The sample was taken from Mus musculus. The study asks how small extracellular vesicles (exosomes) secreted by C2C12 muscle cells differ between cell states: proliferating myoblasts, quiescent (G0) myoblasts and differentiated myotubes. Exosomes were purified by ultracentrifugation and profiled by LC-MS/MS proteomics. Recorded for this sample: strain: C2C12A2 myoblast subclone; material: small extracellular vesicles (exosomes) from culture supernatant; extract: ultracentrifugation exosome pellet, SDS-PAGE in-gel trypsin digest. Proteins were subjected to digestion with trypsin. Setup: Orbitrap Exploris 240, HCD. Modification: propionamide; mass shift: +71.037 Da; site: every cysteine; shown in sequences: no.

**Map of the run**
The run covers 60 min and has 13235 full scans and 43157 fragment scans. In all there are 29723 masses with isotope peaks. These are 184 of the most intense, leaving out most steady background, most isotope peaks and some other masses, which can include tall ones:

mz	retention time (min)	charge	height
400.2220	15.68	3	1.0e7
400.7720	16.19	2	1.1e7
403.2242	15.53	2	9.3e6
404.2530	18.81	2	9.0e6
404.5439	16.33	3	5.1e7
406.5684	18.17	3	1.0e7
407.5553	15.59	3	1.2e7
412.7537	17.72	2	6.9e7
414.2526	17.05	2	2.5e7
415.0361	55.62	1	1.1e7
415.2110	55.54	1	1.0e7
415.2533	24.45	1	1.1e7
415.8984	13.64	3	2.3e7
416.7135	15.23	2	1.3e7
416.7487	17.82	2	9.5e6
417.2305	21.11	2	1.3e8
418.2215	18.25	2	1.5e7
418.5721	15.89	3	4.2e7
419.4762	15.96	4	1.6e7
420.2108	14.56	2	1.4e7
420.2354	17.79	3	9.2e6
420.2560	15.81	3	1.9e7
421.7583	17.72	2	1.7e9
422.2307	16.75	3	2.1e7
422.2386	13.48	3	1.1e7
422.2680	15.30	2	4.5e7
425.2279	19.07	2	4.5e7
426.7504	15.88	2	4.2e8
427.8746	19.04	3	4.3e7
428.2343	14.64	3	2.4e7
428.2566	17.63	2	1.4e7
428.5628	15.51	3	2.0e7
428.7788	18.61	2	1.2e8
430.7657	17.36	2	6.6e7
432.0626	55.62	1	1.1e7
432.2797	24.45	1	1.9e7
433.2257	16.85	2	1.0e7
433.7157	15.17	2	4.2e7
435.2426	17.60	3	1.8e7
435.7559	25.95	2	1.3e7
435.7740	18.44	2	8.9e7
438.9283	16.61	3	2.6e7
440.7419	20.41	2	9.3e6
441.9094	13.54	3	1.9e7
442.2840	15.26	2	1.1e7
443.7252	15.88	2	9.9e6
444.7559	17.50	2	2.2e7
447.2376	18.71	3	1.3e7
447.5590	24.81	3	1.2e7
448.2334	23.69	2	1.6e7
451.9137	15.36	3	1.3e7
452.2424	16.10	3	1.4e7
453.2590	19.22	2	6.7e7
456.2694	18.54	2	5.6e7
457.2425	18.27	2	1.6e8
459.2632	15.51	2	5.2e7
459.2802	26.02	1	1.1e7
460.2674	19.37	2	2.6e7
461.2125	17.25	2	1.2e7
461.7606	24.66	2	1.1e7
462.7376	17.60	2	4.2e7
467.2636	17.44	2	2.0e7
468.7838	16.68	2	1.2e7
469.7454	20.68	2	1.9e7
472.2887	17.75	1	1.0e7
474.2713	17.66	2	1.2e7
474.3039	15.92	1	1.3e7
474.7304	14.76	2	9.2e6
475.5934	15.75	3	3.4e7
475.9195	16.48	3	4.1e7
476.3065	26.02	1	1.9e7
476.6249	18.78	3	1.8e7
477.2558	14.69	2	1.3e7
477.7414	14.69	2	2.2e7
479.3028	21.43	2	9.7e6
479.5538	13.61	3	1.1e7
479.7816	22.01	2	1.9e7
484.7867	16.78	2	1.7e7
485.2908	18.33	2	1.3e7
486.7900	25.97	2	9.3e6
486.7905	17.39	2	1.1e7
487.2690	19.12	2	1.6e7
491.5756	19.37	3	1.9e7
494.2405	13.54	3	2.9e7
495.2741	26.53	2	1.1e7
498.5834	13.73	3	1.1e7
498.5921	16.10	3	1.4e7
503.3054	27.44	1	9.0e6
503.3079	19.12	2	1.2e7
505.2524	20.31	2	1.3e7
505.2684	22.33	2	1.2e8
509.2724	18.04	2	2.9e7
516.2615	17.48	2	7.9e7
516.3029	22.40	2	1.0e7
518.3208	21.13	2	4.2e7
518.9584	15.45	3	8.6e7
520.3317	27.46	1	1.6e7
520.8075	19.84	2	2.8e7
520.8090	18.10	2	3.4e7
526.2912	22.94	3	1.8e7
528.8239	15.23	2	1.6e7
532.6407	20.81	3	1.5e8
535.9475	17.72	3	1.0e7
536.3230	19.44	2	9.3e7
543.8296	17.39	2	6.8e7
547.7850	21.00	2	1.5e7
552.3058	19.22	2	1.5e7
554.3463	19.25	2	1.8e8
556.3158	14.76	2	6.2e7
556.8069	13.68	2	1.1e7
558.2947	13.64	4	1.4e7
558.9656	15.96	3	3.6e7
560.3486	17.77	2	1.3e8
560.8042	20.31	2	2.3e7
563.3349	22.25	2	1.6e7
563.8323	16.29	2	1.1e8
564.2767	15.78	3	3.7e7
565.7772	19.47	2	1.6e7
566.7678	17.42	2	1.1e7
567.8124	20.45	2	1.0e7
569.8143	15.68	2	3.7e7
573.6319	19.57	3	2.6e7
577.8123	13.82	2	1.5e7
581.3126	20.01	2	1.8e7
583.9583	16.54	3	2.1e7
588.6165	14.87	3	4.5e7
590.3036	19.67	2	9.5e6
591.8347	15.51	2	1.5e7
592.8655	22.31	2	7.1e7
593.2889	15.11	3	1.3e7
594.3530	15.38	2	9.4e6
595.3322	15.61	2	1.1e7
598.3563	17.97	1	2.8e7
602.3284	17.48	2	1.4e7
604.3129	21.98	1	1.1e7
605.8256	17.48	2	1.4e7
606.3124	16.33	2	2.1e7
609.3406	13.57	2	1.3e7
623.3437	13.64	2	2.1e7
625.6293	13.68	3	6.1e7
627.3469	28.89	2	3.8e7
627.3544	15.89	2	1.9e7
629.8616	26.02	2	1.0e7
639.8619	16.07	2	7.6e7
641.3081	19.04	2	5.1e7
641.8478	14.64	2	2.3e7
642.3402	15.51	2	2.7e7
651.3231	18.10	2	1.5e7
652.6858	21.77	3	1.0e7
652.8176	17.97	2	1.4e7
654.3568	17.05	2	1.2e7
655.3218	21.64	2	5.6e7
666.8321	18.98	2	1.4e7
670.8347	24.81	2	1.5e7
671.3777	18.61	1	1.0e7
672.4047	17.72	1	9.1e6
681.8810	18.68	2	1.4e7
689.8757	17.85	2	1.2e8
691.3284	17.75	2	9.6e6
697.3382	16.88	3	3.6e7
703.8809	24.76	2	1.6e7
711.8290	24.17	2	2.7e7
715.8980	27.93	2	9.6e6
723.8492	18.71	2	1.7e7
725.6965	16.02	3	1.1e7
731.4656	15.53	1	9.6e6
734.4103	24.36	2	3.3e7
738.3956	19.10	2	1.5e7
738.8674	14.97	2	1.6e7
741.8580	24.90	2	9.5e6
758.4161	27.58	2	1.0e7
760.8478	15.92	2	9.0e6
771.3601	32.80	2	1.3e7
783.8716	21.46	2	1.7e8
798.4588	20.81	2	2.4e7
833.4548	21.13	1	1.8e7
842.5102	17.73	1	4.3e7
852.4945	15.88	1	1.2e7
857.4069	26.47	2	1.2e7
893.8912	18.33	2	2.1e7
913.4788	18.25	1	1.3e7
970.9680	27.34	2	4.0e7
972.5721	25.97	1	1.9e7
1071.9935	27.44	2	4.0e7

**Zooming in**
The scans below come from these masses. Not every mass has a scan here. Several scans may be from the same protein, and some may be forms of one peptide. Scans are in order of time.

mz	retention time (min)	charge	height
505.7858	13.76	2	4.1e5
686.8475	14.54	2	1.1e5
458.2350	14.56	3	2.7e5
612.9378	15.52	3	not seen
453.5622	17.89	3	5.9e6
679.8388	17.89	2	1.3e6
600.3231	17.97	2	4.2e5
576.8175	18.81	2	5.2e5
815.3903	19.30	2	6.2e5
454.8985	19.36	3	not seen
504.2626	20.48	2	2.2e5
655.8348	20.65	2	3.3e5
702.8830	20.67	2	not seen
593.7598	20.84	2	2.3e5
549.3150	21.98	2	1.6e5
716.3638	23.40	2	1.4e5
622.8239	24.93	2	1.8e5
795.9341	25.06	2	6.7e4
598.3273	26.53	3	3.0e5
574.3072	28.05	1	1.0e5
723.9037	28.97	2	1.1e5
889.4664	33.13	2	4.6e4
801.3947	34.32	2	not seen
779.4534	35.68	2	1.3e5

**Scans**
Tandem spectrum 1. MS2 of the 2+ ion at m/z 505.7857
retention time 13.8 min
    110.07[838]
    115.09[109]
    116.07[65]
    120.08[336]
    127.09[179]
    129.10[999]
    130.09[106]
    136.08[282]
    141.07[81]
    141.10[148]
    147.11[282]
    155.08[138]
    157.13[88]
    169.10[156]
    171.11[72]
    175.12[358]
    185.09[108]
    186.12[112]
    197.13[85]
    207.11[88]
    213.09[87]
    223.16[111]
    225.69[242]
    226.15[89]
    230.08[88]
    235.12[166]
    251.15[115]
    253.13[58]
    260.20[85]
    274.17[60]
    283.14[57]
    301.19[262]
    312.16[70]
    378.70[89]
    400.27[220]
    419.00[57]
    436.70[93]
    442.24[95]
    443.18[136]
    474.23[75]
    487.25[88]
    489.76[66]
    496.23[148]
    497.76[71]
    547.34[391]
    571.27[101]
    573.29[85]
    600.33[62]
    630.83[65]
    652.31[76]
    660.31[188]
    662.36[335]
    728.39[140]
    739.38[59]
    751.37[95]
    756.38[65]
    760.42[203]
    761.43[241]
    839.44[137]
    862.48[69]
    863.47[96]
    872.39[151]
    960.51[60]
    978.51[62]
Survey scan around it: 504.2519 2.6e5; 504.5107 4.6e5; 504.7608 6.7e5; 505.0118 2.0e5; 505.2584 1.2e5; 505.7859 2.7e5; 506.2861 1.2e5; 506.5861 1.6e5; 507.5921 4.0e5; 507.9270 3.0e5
Peaks accounted for: H immonium = 110.07, y1-H2O = 129.10, y1-NH3 = 130.09, y1 = 147.11, a2 = 223.16, b2 = 251.15, y2 = 260.20, b6 = 652.31, b7 = 751.37, y7 = 760.42
Peptide call: HLTEGNVLK
Reliability: 60%
Close rivals: none found
From: Cell adhesion molecule-related/down-regulated by oncogenes (Cdon, Q32MD9), if the peptide is right

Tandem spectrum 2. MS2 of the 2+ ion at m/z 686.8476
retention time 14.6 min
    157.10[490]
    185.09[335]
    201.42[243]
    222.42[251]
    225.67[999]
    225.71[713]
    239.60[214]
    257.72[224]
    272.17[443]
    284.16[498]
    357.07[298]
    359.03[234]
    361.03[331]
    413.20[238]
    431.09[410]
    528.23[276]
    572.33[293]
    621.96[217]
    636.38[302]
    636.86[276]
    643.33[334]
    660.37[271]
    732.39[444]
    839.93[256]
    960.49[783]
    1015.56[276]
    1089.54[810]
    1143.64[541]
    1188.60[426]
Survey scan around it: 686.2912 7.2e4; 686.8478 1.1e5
Peaks accounted for: a2 = 157.10, b2 = 185.09, y2 = 272.17, b3 = 284.16, b4 = 413.20, b5 = 528.23, y11²⁺ = 643.33, y8 = 960.49, y9 = 1089.54, y10 = 1188.60
Peptide call: SPVEDVCTAKPR
Reliability: 99%
Close rivals: none found
From: Antithrombin-III (SERPINC1, P41361, Bos taurus), a common contaminant

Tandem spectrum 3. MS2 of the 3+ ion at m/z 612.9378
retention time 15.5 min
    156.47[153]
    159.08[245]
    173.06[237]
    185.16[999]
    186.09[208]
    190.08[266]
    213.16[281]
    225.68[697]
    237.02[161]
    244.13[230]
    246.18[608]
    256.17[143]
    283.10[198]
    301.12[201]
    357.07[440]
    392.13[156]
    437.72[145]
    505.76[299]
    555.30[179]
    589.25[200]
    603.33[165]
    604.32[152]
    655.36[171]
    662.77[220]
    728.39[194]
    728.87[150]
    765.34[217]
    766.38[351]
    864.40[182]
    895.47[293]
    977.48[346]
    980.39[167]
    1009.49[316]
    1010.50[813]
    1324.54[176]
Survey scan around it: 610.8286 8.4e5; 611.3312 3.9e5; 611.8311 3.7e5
Peaks accounted for: b2 = 173.06, b3-H2O = 283.10, b3 = 301.12, y11²⁺ = 662.77, y8 = 980.39, y11 = 1324.54
Peptide call: DGQVINETSQHHDDLE
Reliability: 70%
Close rivals: none found
From: Vimentin (Vim, P20152), if the peptide is right

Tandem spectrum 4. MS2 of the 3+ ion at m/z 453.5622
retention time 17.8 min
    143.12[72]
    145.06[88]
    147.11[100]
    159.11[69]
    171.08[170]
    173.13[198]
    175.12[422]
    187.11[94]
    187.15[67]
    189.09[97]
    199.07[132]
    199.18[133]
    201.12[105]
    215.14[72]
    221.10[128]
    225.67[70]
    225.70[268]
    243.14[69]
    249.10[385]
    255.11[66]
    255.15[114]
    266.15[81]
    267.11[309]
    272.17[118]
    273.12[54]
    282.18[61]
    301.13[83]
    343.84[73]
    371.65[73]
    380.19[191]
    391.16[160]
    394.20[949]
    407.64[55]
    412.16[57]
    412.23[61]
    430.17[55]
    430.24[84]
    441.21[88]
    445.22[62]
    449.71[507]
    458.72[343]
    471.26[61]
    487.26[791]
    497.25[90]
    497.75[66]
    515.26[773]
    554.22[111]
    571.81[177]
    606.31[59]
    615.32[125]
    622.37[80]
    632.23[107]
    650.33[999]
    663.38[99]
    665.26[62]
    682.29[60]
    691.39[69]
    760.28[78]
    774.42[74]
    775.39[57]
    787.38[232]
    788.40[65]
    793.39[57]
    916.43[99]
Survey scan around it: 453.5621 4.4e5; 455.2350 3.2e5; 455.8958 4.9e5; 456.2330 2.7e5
Peaks accounted for: int. SL-CO = 173.13, y1 = 175.12, a2 = 189.09, b2-H2O = 199.07, int. SL = 201.12, int. LE-CO = 215.14, int. LE = 243.14, int. EH-H2O = 249.10, y2-NH3 = 255.15, int. EH = 267.11, y2 = 272.17, int. HY = 301.13, y9³⁺ = 343.84, int. LEH = 380.19, y7²⁺ = 394.20, y4-H2O = 412.23, y4 = 430.24, y8-H2O²⁺ = 449.71, y8²⁺ = 458.72, y5 = 487.26, y9²⁺ = 515.26, y10²⁺ = 571.81, y11-H2O²⁺ = 606.31, y11²⁺ = 615.32, y6 = 650.33, y7 = 787.38, y8 = 916.43
Peptide call: ESLLEHYGGTPR
Reliability: 99%
Close rivals: none found
From: Nidogen-2 (Nid2, O88322)

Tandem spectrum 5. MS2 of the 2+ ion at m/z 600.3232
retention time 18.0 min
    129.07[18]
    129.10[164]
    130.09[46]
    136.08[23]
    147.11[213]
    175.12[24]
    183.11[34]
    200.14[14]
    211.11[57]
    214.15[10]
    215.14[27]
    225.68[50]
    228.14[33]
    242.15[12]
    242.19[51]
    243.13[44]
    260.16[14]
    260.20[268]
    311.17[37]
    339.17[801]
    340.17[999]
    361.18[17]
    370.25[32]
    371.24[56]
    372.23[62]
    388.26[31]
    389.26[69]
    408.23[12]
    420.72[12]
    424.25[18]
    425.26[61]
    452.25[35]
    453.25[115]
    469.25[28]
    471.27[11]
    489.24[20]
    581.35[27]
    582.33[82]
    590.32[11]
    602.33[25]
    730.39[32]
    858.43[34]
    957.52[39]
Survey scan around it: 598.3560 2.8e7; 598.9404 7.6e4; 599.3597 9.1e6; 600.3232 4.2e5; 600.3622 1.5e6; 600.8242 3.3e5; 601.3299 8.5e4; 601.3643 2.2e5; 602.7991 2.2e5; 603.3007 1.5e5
Peaks accounted for: y1 = 175.12, a2 = 215.14, b2 = 243.13, y3 = 361.18, y7-H2O²⁺ = 420.72, b4-H2O = 452.25, y4 = 489.24, y5 = 602.33, y6 = 730.39, y8 = 957.52
Peptide call: LEVQQLQADR
Reliability: 90%
Close rivals: none found
From: Nestin (Nes, Q6P5H2)

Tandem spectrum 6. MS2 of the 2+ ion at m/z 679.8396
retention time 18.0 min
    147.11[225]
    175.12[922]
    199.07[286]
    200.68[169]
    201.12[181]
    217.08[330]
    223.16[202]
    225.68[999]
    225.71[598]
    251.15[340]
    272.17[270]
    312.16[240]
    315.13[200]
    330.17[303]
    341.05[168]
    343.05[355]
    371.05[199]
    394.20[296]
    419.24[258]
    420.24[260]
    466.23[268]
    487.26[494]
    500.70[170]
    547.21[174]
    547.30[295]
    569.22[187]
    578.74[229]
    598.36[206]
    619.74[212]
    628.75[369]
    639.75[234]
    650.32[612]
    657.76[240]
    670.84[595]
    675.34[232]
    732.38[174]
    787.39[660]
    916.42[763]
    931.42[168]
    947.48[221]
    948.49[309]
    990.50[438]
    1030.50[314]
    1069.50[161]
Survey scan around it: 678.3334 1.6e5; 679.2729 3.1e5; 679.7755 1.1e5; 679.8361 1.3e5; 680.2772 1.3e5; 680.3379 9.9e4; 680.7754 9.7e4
Same neutral mass as scan 4, at another charge and at about the same time. Shared peaks include scan 4's y1, y2, y5, y6, y7, y7²⁺ and y8.
Peaks accounted for: y1 = 175.12, b2-H2O = 199.07, int. SL = 201.12, b2 = 217.08, y2 = 272.17, b3-H2O = 312.16, b3 = 330.17, y7²⁺ = 394.20, y5 = 487.26, y6 = 650.32, precursor-H2O²⁺ = 670.84, y7 = 787.39, y8 = 916.42, b10-H2O = 1069.50
Peptide call: ESLLEHYGGTPR
Reliability: 99%
Close rivals: none found
From: Nidogen-2 (Nid2, O88322)

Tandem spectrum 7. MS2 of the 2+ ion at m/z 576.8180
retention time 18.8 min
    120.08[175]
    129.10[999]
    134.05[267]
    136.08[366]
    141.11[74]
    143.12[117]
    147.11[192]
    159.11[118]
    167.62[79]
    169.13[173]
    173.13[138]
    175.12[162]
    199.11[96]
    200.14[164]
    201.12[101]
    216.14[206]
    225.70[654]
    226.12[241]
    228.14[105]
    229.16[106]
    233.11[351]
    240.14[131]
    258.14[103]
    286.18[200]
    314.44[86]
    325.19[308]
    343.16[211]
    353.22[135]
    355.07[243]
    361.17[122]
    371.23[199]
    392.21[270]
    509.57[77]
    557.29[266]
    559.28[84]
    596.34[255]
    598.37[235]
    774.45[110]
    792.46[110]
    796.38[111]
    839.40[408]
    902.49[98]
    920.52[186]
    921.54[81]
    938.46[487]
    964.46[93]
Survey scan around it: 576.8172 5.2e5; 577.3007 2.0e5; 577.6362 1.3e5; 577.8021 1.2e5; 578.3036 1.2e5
Peaks accounted for: y1 = 134.05, y2 = 233.11, b2-H2O = 240.14, b2 = 258.14, int. QPV = 325.19, y3-H2O = 343.16, b3-H2O = 353.22, y3 = 361.17, b3 = 371.23, y5 = 557.29, b5 = 596.34, b7-H2O = 774.45, b7 = 792.46, b8 = 920.52
Peptide call: EKLPQPVQVD
Reliability: 99%
Close rivals: none found
From: Integrin beta-1 (Itgb1, P09055)

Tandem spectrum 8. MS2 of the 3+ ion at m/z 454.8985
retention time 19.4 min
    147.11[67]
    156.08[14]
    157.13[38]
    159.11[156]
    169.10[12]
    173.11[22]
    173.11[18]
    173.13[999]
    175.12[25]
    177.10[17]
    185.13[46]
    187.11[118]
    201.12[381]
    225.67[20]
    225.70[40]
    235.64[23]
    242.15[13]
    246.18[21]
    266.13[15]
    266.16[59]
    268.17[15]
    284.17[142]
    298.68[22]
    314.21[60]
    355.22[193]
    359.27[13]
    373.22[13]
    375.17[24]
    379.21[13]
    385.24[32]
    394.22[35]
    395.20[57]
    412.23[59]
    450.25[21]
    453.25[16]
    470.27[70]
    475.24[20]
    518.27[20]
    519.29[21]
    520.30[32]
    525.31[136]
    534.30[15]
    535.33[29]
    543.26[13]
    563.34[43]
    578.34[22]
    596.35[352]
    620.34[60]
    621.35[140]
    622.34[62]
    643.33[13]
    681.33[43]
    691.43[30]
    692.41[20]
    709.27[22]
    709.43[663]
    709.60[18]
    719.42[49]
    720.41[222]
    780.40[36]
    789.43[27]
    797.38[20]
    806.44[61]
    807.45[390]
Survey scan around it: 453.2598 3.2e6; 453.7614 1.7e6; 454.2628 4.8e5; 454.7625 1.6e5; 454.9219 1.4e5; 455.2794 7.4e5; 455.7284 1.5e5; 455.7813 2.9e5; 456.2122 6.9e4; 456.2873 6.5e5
Peaks accounted for: none
Peptide call: unassigned

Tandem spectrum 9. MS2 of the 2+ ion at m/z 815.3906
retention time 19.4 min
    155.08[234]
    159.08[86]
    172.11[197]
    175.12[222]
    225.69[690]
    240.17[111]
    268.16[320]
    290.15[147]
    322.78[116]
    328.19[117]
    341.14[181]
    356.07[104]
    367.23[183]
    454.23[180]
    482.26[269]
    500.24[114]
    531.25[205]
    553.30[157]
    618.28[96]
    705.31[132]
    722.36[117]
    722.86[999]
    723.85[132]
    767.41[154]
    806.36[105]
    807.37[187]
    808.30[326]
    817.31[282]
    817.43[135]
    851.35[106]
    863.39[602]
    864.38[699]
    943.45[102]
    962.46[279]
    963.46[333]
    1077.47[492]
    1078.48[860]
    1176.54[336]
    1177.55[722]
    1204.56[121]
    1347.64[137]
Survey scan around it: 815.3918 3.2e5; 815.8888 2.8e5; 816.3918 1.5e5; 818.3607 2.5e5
Peaks accounted for: a2 = 159.08, y1 = 175.12, int. PGL = 268.16, y2 = 290.15, int. LVD = 328.19, b4 = 341.14, int. PGLV = 367.23, b5 = 454.23, int. PGLVD = 482.26, y5 = 531.25, b6 = 553.30, y6 = 618.28, y7 = 705.31, y15²⁺ = 722.36, b8 = 767.41, y8 = 806.36, y9 = 863.39, y10 = 962.46, y10 M+1 = 963.46, y11 = 1077.47, y12 = 1176.54
Peptide call: ADPGLVDVGTSSPGSDR
Reliability: 99%
Close rivals: none found
From: Nidogen-2 (Nid2, O88322)

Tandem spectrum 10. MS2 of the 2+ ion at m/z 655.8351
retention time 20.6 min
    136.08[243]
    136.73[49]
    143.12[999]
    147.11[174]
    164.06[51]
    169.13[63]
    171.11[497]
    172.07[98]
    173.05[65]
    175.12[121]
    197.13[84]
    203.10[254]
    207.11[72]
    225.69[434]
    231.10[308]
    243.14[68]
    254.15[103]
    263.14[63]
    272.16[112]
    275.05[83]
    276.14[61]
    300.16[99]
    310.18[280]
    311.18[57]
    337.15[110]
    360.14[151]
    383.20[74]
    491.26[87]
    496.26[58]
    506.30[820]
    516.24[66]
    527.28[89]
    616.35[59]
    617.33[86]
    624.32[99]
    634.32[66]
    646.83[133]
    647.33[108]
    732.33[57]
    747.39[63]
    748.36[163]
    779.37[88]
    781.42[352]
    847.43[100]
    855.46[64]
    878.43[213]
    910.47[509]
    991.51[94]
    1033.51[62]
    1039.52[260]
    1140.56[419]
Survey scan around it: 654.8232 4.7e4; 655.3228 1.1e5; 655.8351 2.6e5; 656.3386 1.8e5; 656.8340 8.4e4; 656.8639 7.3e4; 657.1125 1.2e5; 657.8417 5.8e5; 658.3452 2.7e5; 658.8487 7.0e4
Peaks accounted for: Y immonium = 136.08, a2 = 143.12, y1 = 147.11, int. PV-CO = 169.13, b2 = 171.11, int. PV = 197.13, int. TE-CO = 203.10, int. TE = 231.10, b3-H2O = 254.15, b3 = 272.16, int. FQ = 276.14, y2 = 310.18, int. TEE = 360.14, b4-H2O = 383.20, y4 = 506.30, y5-NH3 = 617.33, precursor-H2O²⁺ = 646.83, precursor-NH3²⁺ = 647.33, y6 = 781.42, y7 = 910.47, y8 = 1039.52, y9 = 1140.56
Peptide call: AVTEEFQPVYK
Reliability: 99%
Close rivals: none found
From: Integrin beta-1 (Itgb1, P09055)

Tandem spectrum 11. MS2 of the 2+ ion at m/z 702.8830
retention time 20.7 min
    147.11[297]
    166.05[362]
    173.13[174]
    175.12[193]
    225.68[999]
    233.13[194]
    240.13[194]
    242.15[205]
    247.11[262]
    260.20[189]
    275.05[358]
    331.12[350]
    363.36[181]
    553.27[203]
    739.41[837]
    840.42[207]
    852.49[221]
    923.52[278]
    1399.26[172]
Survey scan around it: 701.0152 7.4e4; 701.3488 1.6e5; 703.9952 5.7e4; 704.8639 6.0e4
Peaks accounted for: none
Peptide call: no reliable match

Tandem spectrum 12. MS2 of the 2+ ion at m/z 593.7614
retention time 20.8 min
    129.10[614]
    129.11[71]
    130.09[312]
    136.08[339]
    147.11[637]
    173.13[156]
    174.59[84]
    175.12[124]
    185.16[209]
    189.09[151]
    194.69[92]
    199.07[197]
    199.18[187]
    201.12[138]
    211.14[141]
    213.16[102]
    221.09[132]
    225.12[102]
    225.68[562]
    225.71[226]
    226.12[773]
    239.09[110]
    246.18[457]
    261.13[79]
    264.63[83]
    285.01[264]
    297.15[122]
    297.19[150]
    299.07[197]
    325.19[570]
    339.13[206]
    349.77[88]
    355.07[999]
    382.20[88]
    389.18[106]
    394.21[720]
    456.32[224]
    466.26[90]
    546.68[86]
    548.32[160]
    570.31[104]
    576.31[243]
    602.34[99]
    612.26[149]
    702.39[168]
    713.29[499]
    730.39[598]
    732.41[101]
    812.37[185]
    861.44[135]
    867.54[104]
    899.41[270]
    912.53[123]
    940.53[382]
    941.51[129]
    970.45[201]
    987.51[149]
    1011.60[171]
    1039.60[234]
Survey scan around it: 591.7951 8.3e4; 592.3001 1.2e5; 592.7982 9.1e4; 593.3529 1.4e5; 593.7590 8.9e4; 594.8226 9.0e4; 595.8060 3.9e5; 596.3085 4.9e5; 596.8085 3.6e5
Peaks accounted for: none
Peptide call: none found

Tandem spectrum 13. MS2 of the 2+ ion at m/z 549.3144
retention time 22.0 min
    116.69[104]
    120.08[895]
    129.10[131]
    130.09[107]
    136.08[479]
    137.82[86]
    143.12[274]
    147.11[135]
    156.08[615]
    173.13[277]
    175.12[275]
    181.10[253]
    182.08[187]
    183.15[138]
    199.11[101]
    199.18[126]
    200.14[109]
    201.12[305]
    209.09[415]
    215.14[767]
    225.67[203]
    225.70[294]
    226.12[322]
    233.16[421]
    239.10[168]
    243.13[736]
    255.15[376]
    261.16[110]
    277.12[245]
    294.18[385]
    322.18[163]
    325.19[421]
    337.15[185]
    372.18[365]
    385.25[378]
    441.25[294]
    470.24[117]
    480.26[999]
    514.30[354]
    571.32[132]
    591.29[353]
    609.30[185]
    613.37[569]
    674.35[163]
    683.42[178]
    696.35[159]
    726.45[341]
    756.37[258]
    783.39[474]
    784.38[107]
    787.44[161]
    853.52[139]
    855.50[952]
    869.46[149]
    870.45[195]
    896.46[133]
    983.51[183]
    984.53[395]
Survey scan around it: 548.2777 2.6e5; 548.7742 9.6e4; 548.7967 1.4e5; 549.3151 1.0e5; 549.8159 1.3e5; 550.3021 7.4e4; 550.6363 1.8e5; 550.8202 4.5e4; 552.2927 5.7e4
Peaks accounted for: y1 = 175.12, a2 = 215.14, b2 = 243.13, b3 = 372.18, y3 = 385.25, y4 = 514.30, y5 = 613.37, y6 = 726.45, y7 = 855.50, y8 = 984.53
Peptide call: IEEIVEPLR
Reliability: 99%
Close rivals: none found
From: UDP-glucuronic acid decarboxylase 1 (Uxs1, Q91XL3)

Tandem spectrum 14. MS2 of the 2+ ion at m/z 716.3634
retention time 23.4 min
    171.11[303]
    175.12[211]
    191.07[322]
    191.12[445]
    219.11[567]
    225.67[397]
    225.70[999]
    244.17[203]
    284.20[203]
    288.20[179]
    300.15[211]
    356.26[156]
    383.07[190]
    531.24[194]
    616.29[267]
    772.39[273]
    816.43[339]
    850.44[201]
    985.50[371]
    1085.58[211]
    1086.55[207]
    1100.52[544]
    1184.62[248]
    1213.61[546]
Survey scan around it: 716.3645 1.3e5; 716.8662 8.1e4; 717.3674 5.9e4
Peaks accounted for: y2 = 191.07, a2 = 191.12, b2 = 219.11, int. ALD = 300.15, y7 = 616.29, y8 = 772.39, b7 = 816.43, y10 = 985.50, b10 = 1085.58, y11 = 1100.52, b11 = 1184.62, y12 = 1213.61
Peptide call: FALDNVRPATVGGD
Reliability: 99%
Close rivals: none found
From: Nidogen-2 (Nid2, O88322)

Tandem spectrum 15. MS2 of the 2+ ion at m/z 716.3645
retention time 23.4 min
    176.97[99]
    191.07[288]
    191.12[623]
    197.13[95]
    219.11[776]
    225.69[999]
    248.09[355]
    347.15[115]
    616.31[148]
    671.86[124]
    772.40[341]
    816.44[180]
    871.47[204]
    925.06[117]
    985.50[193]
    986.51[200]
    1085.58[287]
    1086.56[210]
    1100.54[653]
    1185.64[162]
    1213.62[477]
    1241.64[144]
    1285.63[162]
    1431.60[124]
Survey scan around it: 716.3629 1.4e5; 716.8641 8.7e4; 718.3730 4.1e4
The same precursor as scan 14 and at about the same time. The peaks in common include scan 14's b2, b7, b10, y2, y8, y10, y11 and y12.
Peaks accounted for: y2 = 191.07, a2 = 191.12, b2 = 219.11, y3 = 248.09, y4 = 347.15, y8 = 772.40, b7 = 816.44, y9 = 871.47, y10 = 985.50, y10 M+1 = 986.51, b10 = 1085.58, y11 = 1100.54, y12 = 1213.62
Peptide call: FALDNVRPATVGGD
Reliability: 99%
Close rivals: none found
From: Nidogen-2 (Nid2, O88322)

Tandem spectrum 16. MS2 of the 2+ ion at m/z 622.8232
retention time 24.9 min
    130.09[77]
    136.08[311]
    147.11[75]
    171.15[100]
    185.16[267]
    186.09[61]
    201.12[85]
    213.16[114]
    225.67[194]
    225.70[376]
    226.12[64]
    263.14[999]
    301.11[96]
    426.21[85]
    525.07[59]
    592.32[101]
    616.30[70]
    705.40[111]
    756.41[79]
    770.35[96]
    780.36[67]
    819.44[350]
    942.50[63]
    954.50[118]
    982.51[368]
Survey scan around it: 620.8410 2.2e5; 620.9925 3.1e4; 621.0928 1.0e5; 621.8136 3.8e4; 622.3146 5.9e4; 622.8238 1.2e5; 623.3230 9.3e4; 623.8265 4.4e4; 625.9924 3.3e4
Peaks accounted for: Y immonium = 136.08, a2 = 185.16, b2 = 213.16, y2 = 263.14, y3 = 426.21, b5 = 592.32, b6 = 705.40, b7 = 819.44, b8 = 982.51
Peptide call: VIQNHLNYPF
Reliability: 99%
Close rivals: none found
From: Nidogen-2 (Nid2, O88322)

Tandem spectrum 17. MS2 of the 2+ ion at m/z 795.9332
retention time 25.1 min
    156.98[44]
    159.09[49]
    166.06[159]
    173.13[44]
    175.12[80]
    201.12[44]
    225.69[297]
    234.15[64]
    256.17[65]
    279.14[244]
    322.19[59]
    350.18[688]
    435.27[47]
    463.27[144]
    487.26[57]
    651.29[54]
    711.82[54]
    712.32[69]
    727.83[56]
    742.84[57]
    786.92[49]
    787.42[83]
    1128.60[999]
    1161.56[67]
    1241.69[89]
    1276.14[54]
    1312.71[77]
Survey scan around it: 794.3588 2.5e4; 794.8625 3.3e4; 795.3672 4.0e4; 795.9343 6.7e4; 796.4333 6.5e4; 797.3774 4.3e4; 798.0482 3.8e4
Peaks accounted for: b1 = 166.06, int. TV-CO = 173.13, y1 = 175.12, int. TV = 201.12, b2 = 279.14, a3 = 322.19, b3 = 350.18, a4 = 435.27, b4 = 463.27, precursor-H2O²⁺ = 786.92, precursor-NH3²⁺ = 787.42, y10 = 1128.60, y11 = 1241.69, y12 = 1312.71
Peptide call: [+27.9949]-HLAIPATQQLTVDR
Reliability: 40%
Close rivals: none found
From: Nidogen-2 (Nid2, O88322), if the peptide is right

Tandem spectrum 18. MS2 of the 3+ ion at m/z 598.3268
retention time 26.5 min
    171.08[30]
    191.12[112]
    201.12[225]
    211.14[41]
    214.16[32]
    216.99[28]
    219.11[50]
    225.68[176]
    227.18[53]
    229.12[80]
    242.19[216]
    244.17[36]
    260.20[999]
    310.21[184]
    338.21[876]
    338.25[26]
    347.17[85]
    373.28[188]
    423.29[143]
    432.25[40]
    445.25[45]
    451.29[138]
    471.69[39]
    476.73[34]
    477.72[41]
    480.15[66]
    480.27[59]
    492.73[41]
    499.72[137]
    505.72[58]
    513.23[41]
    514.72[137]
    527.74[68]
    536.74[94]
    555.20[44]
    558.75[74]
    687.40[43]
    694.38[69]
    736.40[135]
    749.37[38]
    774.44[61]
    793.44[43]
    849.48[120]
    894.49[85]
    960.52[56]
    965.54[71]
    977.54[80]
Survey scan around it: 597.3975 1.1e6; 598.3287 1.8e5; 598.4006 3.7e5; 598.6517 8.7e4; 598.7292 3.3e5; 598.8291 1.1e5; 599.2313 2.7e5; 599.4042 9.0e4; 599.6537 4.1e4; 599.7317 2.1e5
Peaks accounted for: none
Peptide call: no peptide assigned

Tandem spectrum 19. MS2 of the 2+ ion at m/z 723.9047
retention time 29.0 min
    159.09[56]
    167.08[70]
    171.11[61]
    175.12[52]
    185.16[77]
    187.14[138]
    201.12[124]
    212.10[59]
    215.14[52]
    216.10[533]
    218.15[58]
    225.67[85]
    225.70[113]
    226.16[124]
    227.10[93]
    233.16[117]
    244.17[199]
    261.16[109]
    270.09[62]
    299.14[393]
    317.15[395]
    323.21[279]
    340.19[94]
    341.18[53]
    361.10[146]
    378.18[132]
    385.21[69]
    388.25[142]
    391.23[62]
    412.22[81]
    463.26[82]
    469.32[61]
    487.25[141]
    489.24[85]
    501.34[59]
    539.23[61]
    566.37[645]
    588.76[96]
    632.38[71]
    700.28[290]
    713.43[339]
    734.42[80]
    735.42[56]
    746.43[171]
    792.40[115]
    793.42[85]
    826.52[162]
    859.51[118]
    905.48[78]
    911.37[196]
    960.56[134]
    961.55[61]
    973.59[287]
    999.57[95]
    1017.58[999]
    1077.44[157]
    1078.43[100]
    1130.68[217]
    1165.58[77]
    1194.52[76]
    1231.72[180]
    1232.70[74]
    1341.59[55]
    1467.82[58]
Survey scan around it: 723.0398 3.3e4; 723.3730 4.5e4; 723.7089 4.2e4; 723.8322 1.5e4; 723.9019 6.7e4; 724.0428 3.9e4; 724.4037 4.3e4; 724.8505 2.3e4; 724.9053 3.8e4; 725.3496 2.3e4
Peaks accounted for: int. IG = 171.11, int. TI-CO = 187.14, y2-NH3 = 201.12, int. TI = 215.14, b2 = 216.10, y2 = 218.15, b3-H2O = 299.14, b3 = 317.15, y4 = 388.25, b4-H2O = 412.22, b5 = 487.25, y5 = 501.34, y6 = 632.38, y7 = 746.43, y8 = 859.51, y9 = 960.56, y10-H2O = 999.57, y10 = 1017.58, y11 = 1130.68, y12 = 1231.72
Peptide call: TNTIGTLNMLGLAK
Reliability: 99%
Close rivals: none found
From: UDP-glucuronic acid decarboxylase 1 (Uxs1, Q91XL3)

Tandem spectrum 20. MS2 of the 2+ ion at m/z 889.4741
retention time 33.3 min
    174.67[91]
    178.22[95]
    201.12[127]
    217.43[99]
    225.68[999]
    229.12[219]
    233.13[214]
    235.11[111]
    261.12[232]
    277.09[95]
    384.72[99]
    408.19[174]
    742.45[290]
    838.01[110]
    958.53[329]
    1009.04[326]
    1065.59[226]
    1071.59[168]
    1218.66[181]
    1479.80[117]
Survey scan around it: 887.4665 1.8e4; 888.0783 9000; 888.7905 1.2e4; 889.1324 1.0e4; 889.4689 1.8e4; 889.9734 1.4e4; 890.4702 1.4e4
Peaks accounted for: a2 = 201.12, b2 = 229.12, y7 = 742.45, y9 = 958.53, y10 = 1071.59, y11 = 1218.66
Peptide call: DLAPYFISEPLSAVQK
Reliability: 90%
Close rivals: none found
From: Cell adhesion molecule-related/down-regulated by oncogenes (Cdon, Q32MD9)

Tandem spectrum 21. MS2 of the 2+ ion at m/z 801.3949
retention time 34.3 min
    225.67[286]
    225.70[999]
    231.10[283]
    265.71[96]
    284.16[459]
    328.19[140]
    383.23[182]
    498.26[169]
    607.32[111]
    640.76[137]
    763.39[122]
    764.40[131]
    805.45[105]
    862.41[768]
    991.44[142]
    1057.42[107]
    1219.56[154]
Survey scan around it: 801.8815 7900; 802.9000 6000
Peaks accounted for: b3 = 284.16, int. LVD = 328.19, b4 = 383.23, b5 = 498.26, y8 = 862.41, y9 = 991.44, y11 = 1219.56
Peptide call: [+27.9949]-AALVDLEPGTMDSVR
Reliability: 40%
Close rivals: none found
From: Tubulin beta-6 chain (Tubb6, Q922F4), if the peptide is right

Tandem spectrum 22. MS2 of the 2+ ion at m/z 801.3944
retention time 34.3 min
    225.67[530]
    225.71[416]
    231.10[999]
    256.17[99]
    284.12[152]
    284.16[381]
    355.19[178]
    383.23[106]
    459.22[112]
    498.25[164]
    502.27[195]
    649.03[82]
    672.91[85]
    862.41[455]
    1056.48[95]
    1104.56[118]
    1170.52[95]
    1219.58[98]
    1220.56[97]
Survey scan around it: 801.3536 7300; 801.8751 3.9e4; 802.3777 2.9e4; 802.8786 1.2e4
Peaks accounted for: a3 = 256.17, int. EPG = 284.12, b3 = 284.16, b4 = 383.23, y4-NH3 = 459.22, b5 = 498.25, y8 = 862.41, y10 = 1104.56, y11 = 1219.58
Peptide call: [+27.9949]-AALVDLEPGTMDSVR
Reliability: 40%
Close rivals: none found
From: Tubulin beta-6 chain (Tubb6, Q922F4), if the peptide is right

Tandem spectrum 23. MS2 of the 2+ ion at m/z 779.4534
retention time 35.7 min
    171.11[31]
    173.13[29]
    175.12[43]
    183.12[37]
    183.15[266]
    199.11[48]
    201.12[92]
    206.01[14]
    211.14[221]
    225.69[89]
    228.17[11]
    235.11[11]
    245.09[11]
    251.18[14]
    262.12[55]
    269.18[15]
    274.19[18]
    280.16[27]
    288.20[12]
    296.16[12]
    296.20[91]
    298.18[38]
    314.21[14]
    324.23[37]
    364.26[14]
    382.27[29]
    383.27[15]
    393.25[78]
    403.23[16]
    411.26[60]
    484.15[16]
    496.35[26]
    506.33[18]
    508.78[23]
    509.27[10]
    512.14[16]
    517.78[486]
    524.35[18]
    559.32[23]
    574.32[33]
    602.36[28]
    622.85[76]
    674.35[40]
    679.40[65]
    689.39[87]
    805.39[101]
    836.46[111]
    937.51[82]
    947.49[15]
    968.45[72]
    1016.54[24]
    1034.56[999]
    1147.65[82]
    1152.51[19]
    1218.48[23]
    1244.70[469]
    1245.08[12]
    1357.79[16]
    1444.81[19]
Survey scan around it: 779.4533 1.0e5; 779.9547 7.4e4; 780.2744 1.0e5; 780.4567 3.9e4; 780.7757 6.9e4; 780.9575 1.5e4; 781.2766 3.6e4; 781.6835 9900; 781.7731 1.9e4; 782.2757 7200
Peaks accounted for: int. PT-CO = 171.11, a2 = 173.13, y1 = 175.12, b2-H2O = 183.12, int. LP-CO = 183.15, int. PT = 199.11, b2 = 201.12, int. LP = 211.14, int. FS = 235.11, int. SLP-H2O = 280.16, y2 = 288.20, b3-H2O = 296.20, int. SLP = 298.18, b3 = 314.21, int. LPL = 324.23, a4 = 383.27, b4-H2O = 393.25, b4 = 411.26, a5 = 496.35, b5-H2O = 506.33, y9-H2O²⁺ = 508.78, y9-NH3²⁺ = 509.27, y9²⁺ = 517.78, b5 = 524.35, y10²⁺ = 574.32, y5 = 602.36, y11²⁺ = 622.85, y12²⁺ = 679.40, y6 = 689.39, y7 = 836.46, y8 = 937.51, y9 = 1034.56, y10 = 1147.65, y11 = 1244.70, y12 = 1357.79, y13 = 1444.81
Peptide call: ISLPLPTFSSLNLR
Reliability: 99%
Close rivals: none found
From: Vimentin (Vim, P20152)

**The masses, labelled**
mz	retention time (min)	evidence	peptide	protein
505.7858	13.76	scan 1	HLTEGNVLK (uncertain)	Cdon, if the peptide is right
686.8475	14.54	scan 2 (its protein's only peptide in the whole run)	SPVEDVCTAKPR	SERPINC1 of Bos taurus, a contaminant (rests on one peptide)
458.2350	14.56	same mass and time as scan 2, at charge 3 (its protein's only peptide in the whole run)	SPVEDVCTAKPR	SERPINC1 of Bos taurus, a contaminant (rests on one peptide)
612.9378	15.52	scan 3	DGQVINETSQHHDDLE (uncertain)	Vim, if the peptide is right
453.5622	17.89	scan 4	ESLLEHYGGTPR	Nid2
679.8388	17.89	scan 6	ESLLEHYGGTPR	Nid2
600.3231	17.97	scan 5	LEVQQLQADR	Nes
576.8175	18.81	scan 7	EKLPQPVQVD	Itgb1
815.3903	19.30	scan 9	ADPGLVDVGTSSPGSDR	Nid2
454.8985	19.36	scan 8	unknown	-
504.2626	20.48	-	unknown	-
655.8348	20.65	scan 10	AVTEEFQPVYK	Itgb1
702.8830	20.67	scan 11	unknown	-
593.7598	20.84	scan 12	unknown	-
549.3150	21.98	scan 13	IEEIVEPLR	Uxs1
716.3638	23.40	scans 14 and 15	FALDNVRPATVGGD	Nid2
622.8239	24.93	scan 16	VIQNHLNYPF	Nid2
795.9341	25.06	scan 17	[+27.9949]-HLAIPATQQLTVDR (only a guess)	Nid2, if the peptide is right
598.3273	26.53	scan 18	unknown	-
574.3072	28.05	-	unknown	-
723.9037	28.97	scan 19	TNTIGTLNMLGLAK	Uxs1
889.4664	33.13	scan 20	DLAPYFISEPLSAVQK	Cdon
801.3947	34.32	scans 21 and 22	[+27.9949]-AALVDLEPGTMDSVR (only a guess)	Tubb6, if the peptide is right
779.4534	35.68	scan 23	ISLPLPTFSSLNLR	Vim

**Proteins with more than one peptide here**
- Scans 4, 6, 9, 14, 15 and 16: 4 peptides of Nidogen-2 (Nid2, O88322). These scans cover residues 275-288, 350-366, 1052-1063 and 1338-1347 of its 1403 residues. Scan 17 may belong here too.
- Scans 7 and 10: 2 peptides of Integrin beta-1 (Itgb1, P09055). These scans cover residues 336-346 and 677-686 of its 798 residues.
- Scans 13 and 19: 2 peptides of UDP-glucuronic acid decarboxylase 1 (Uxs1, Q91XL3). These scans cover residues 55-63 and 178-191 of its 420 residues.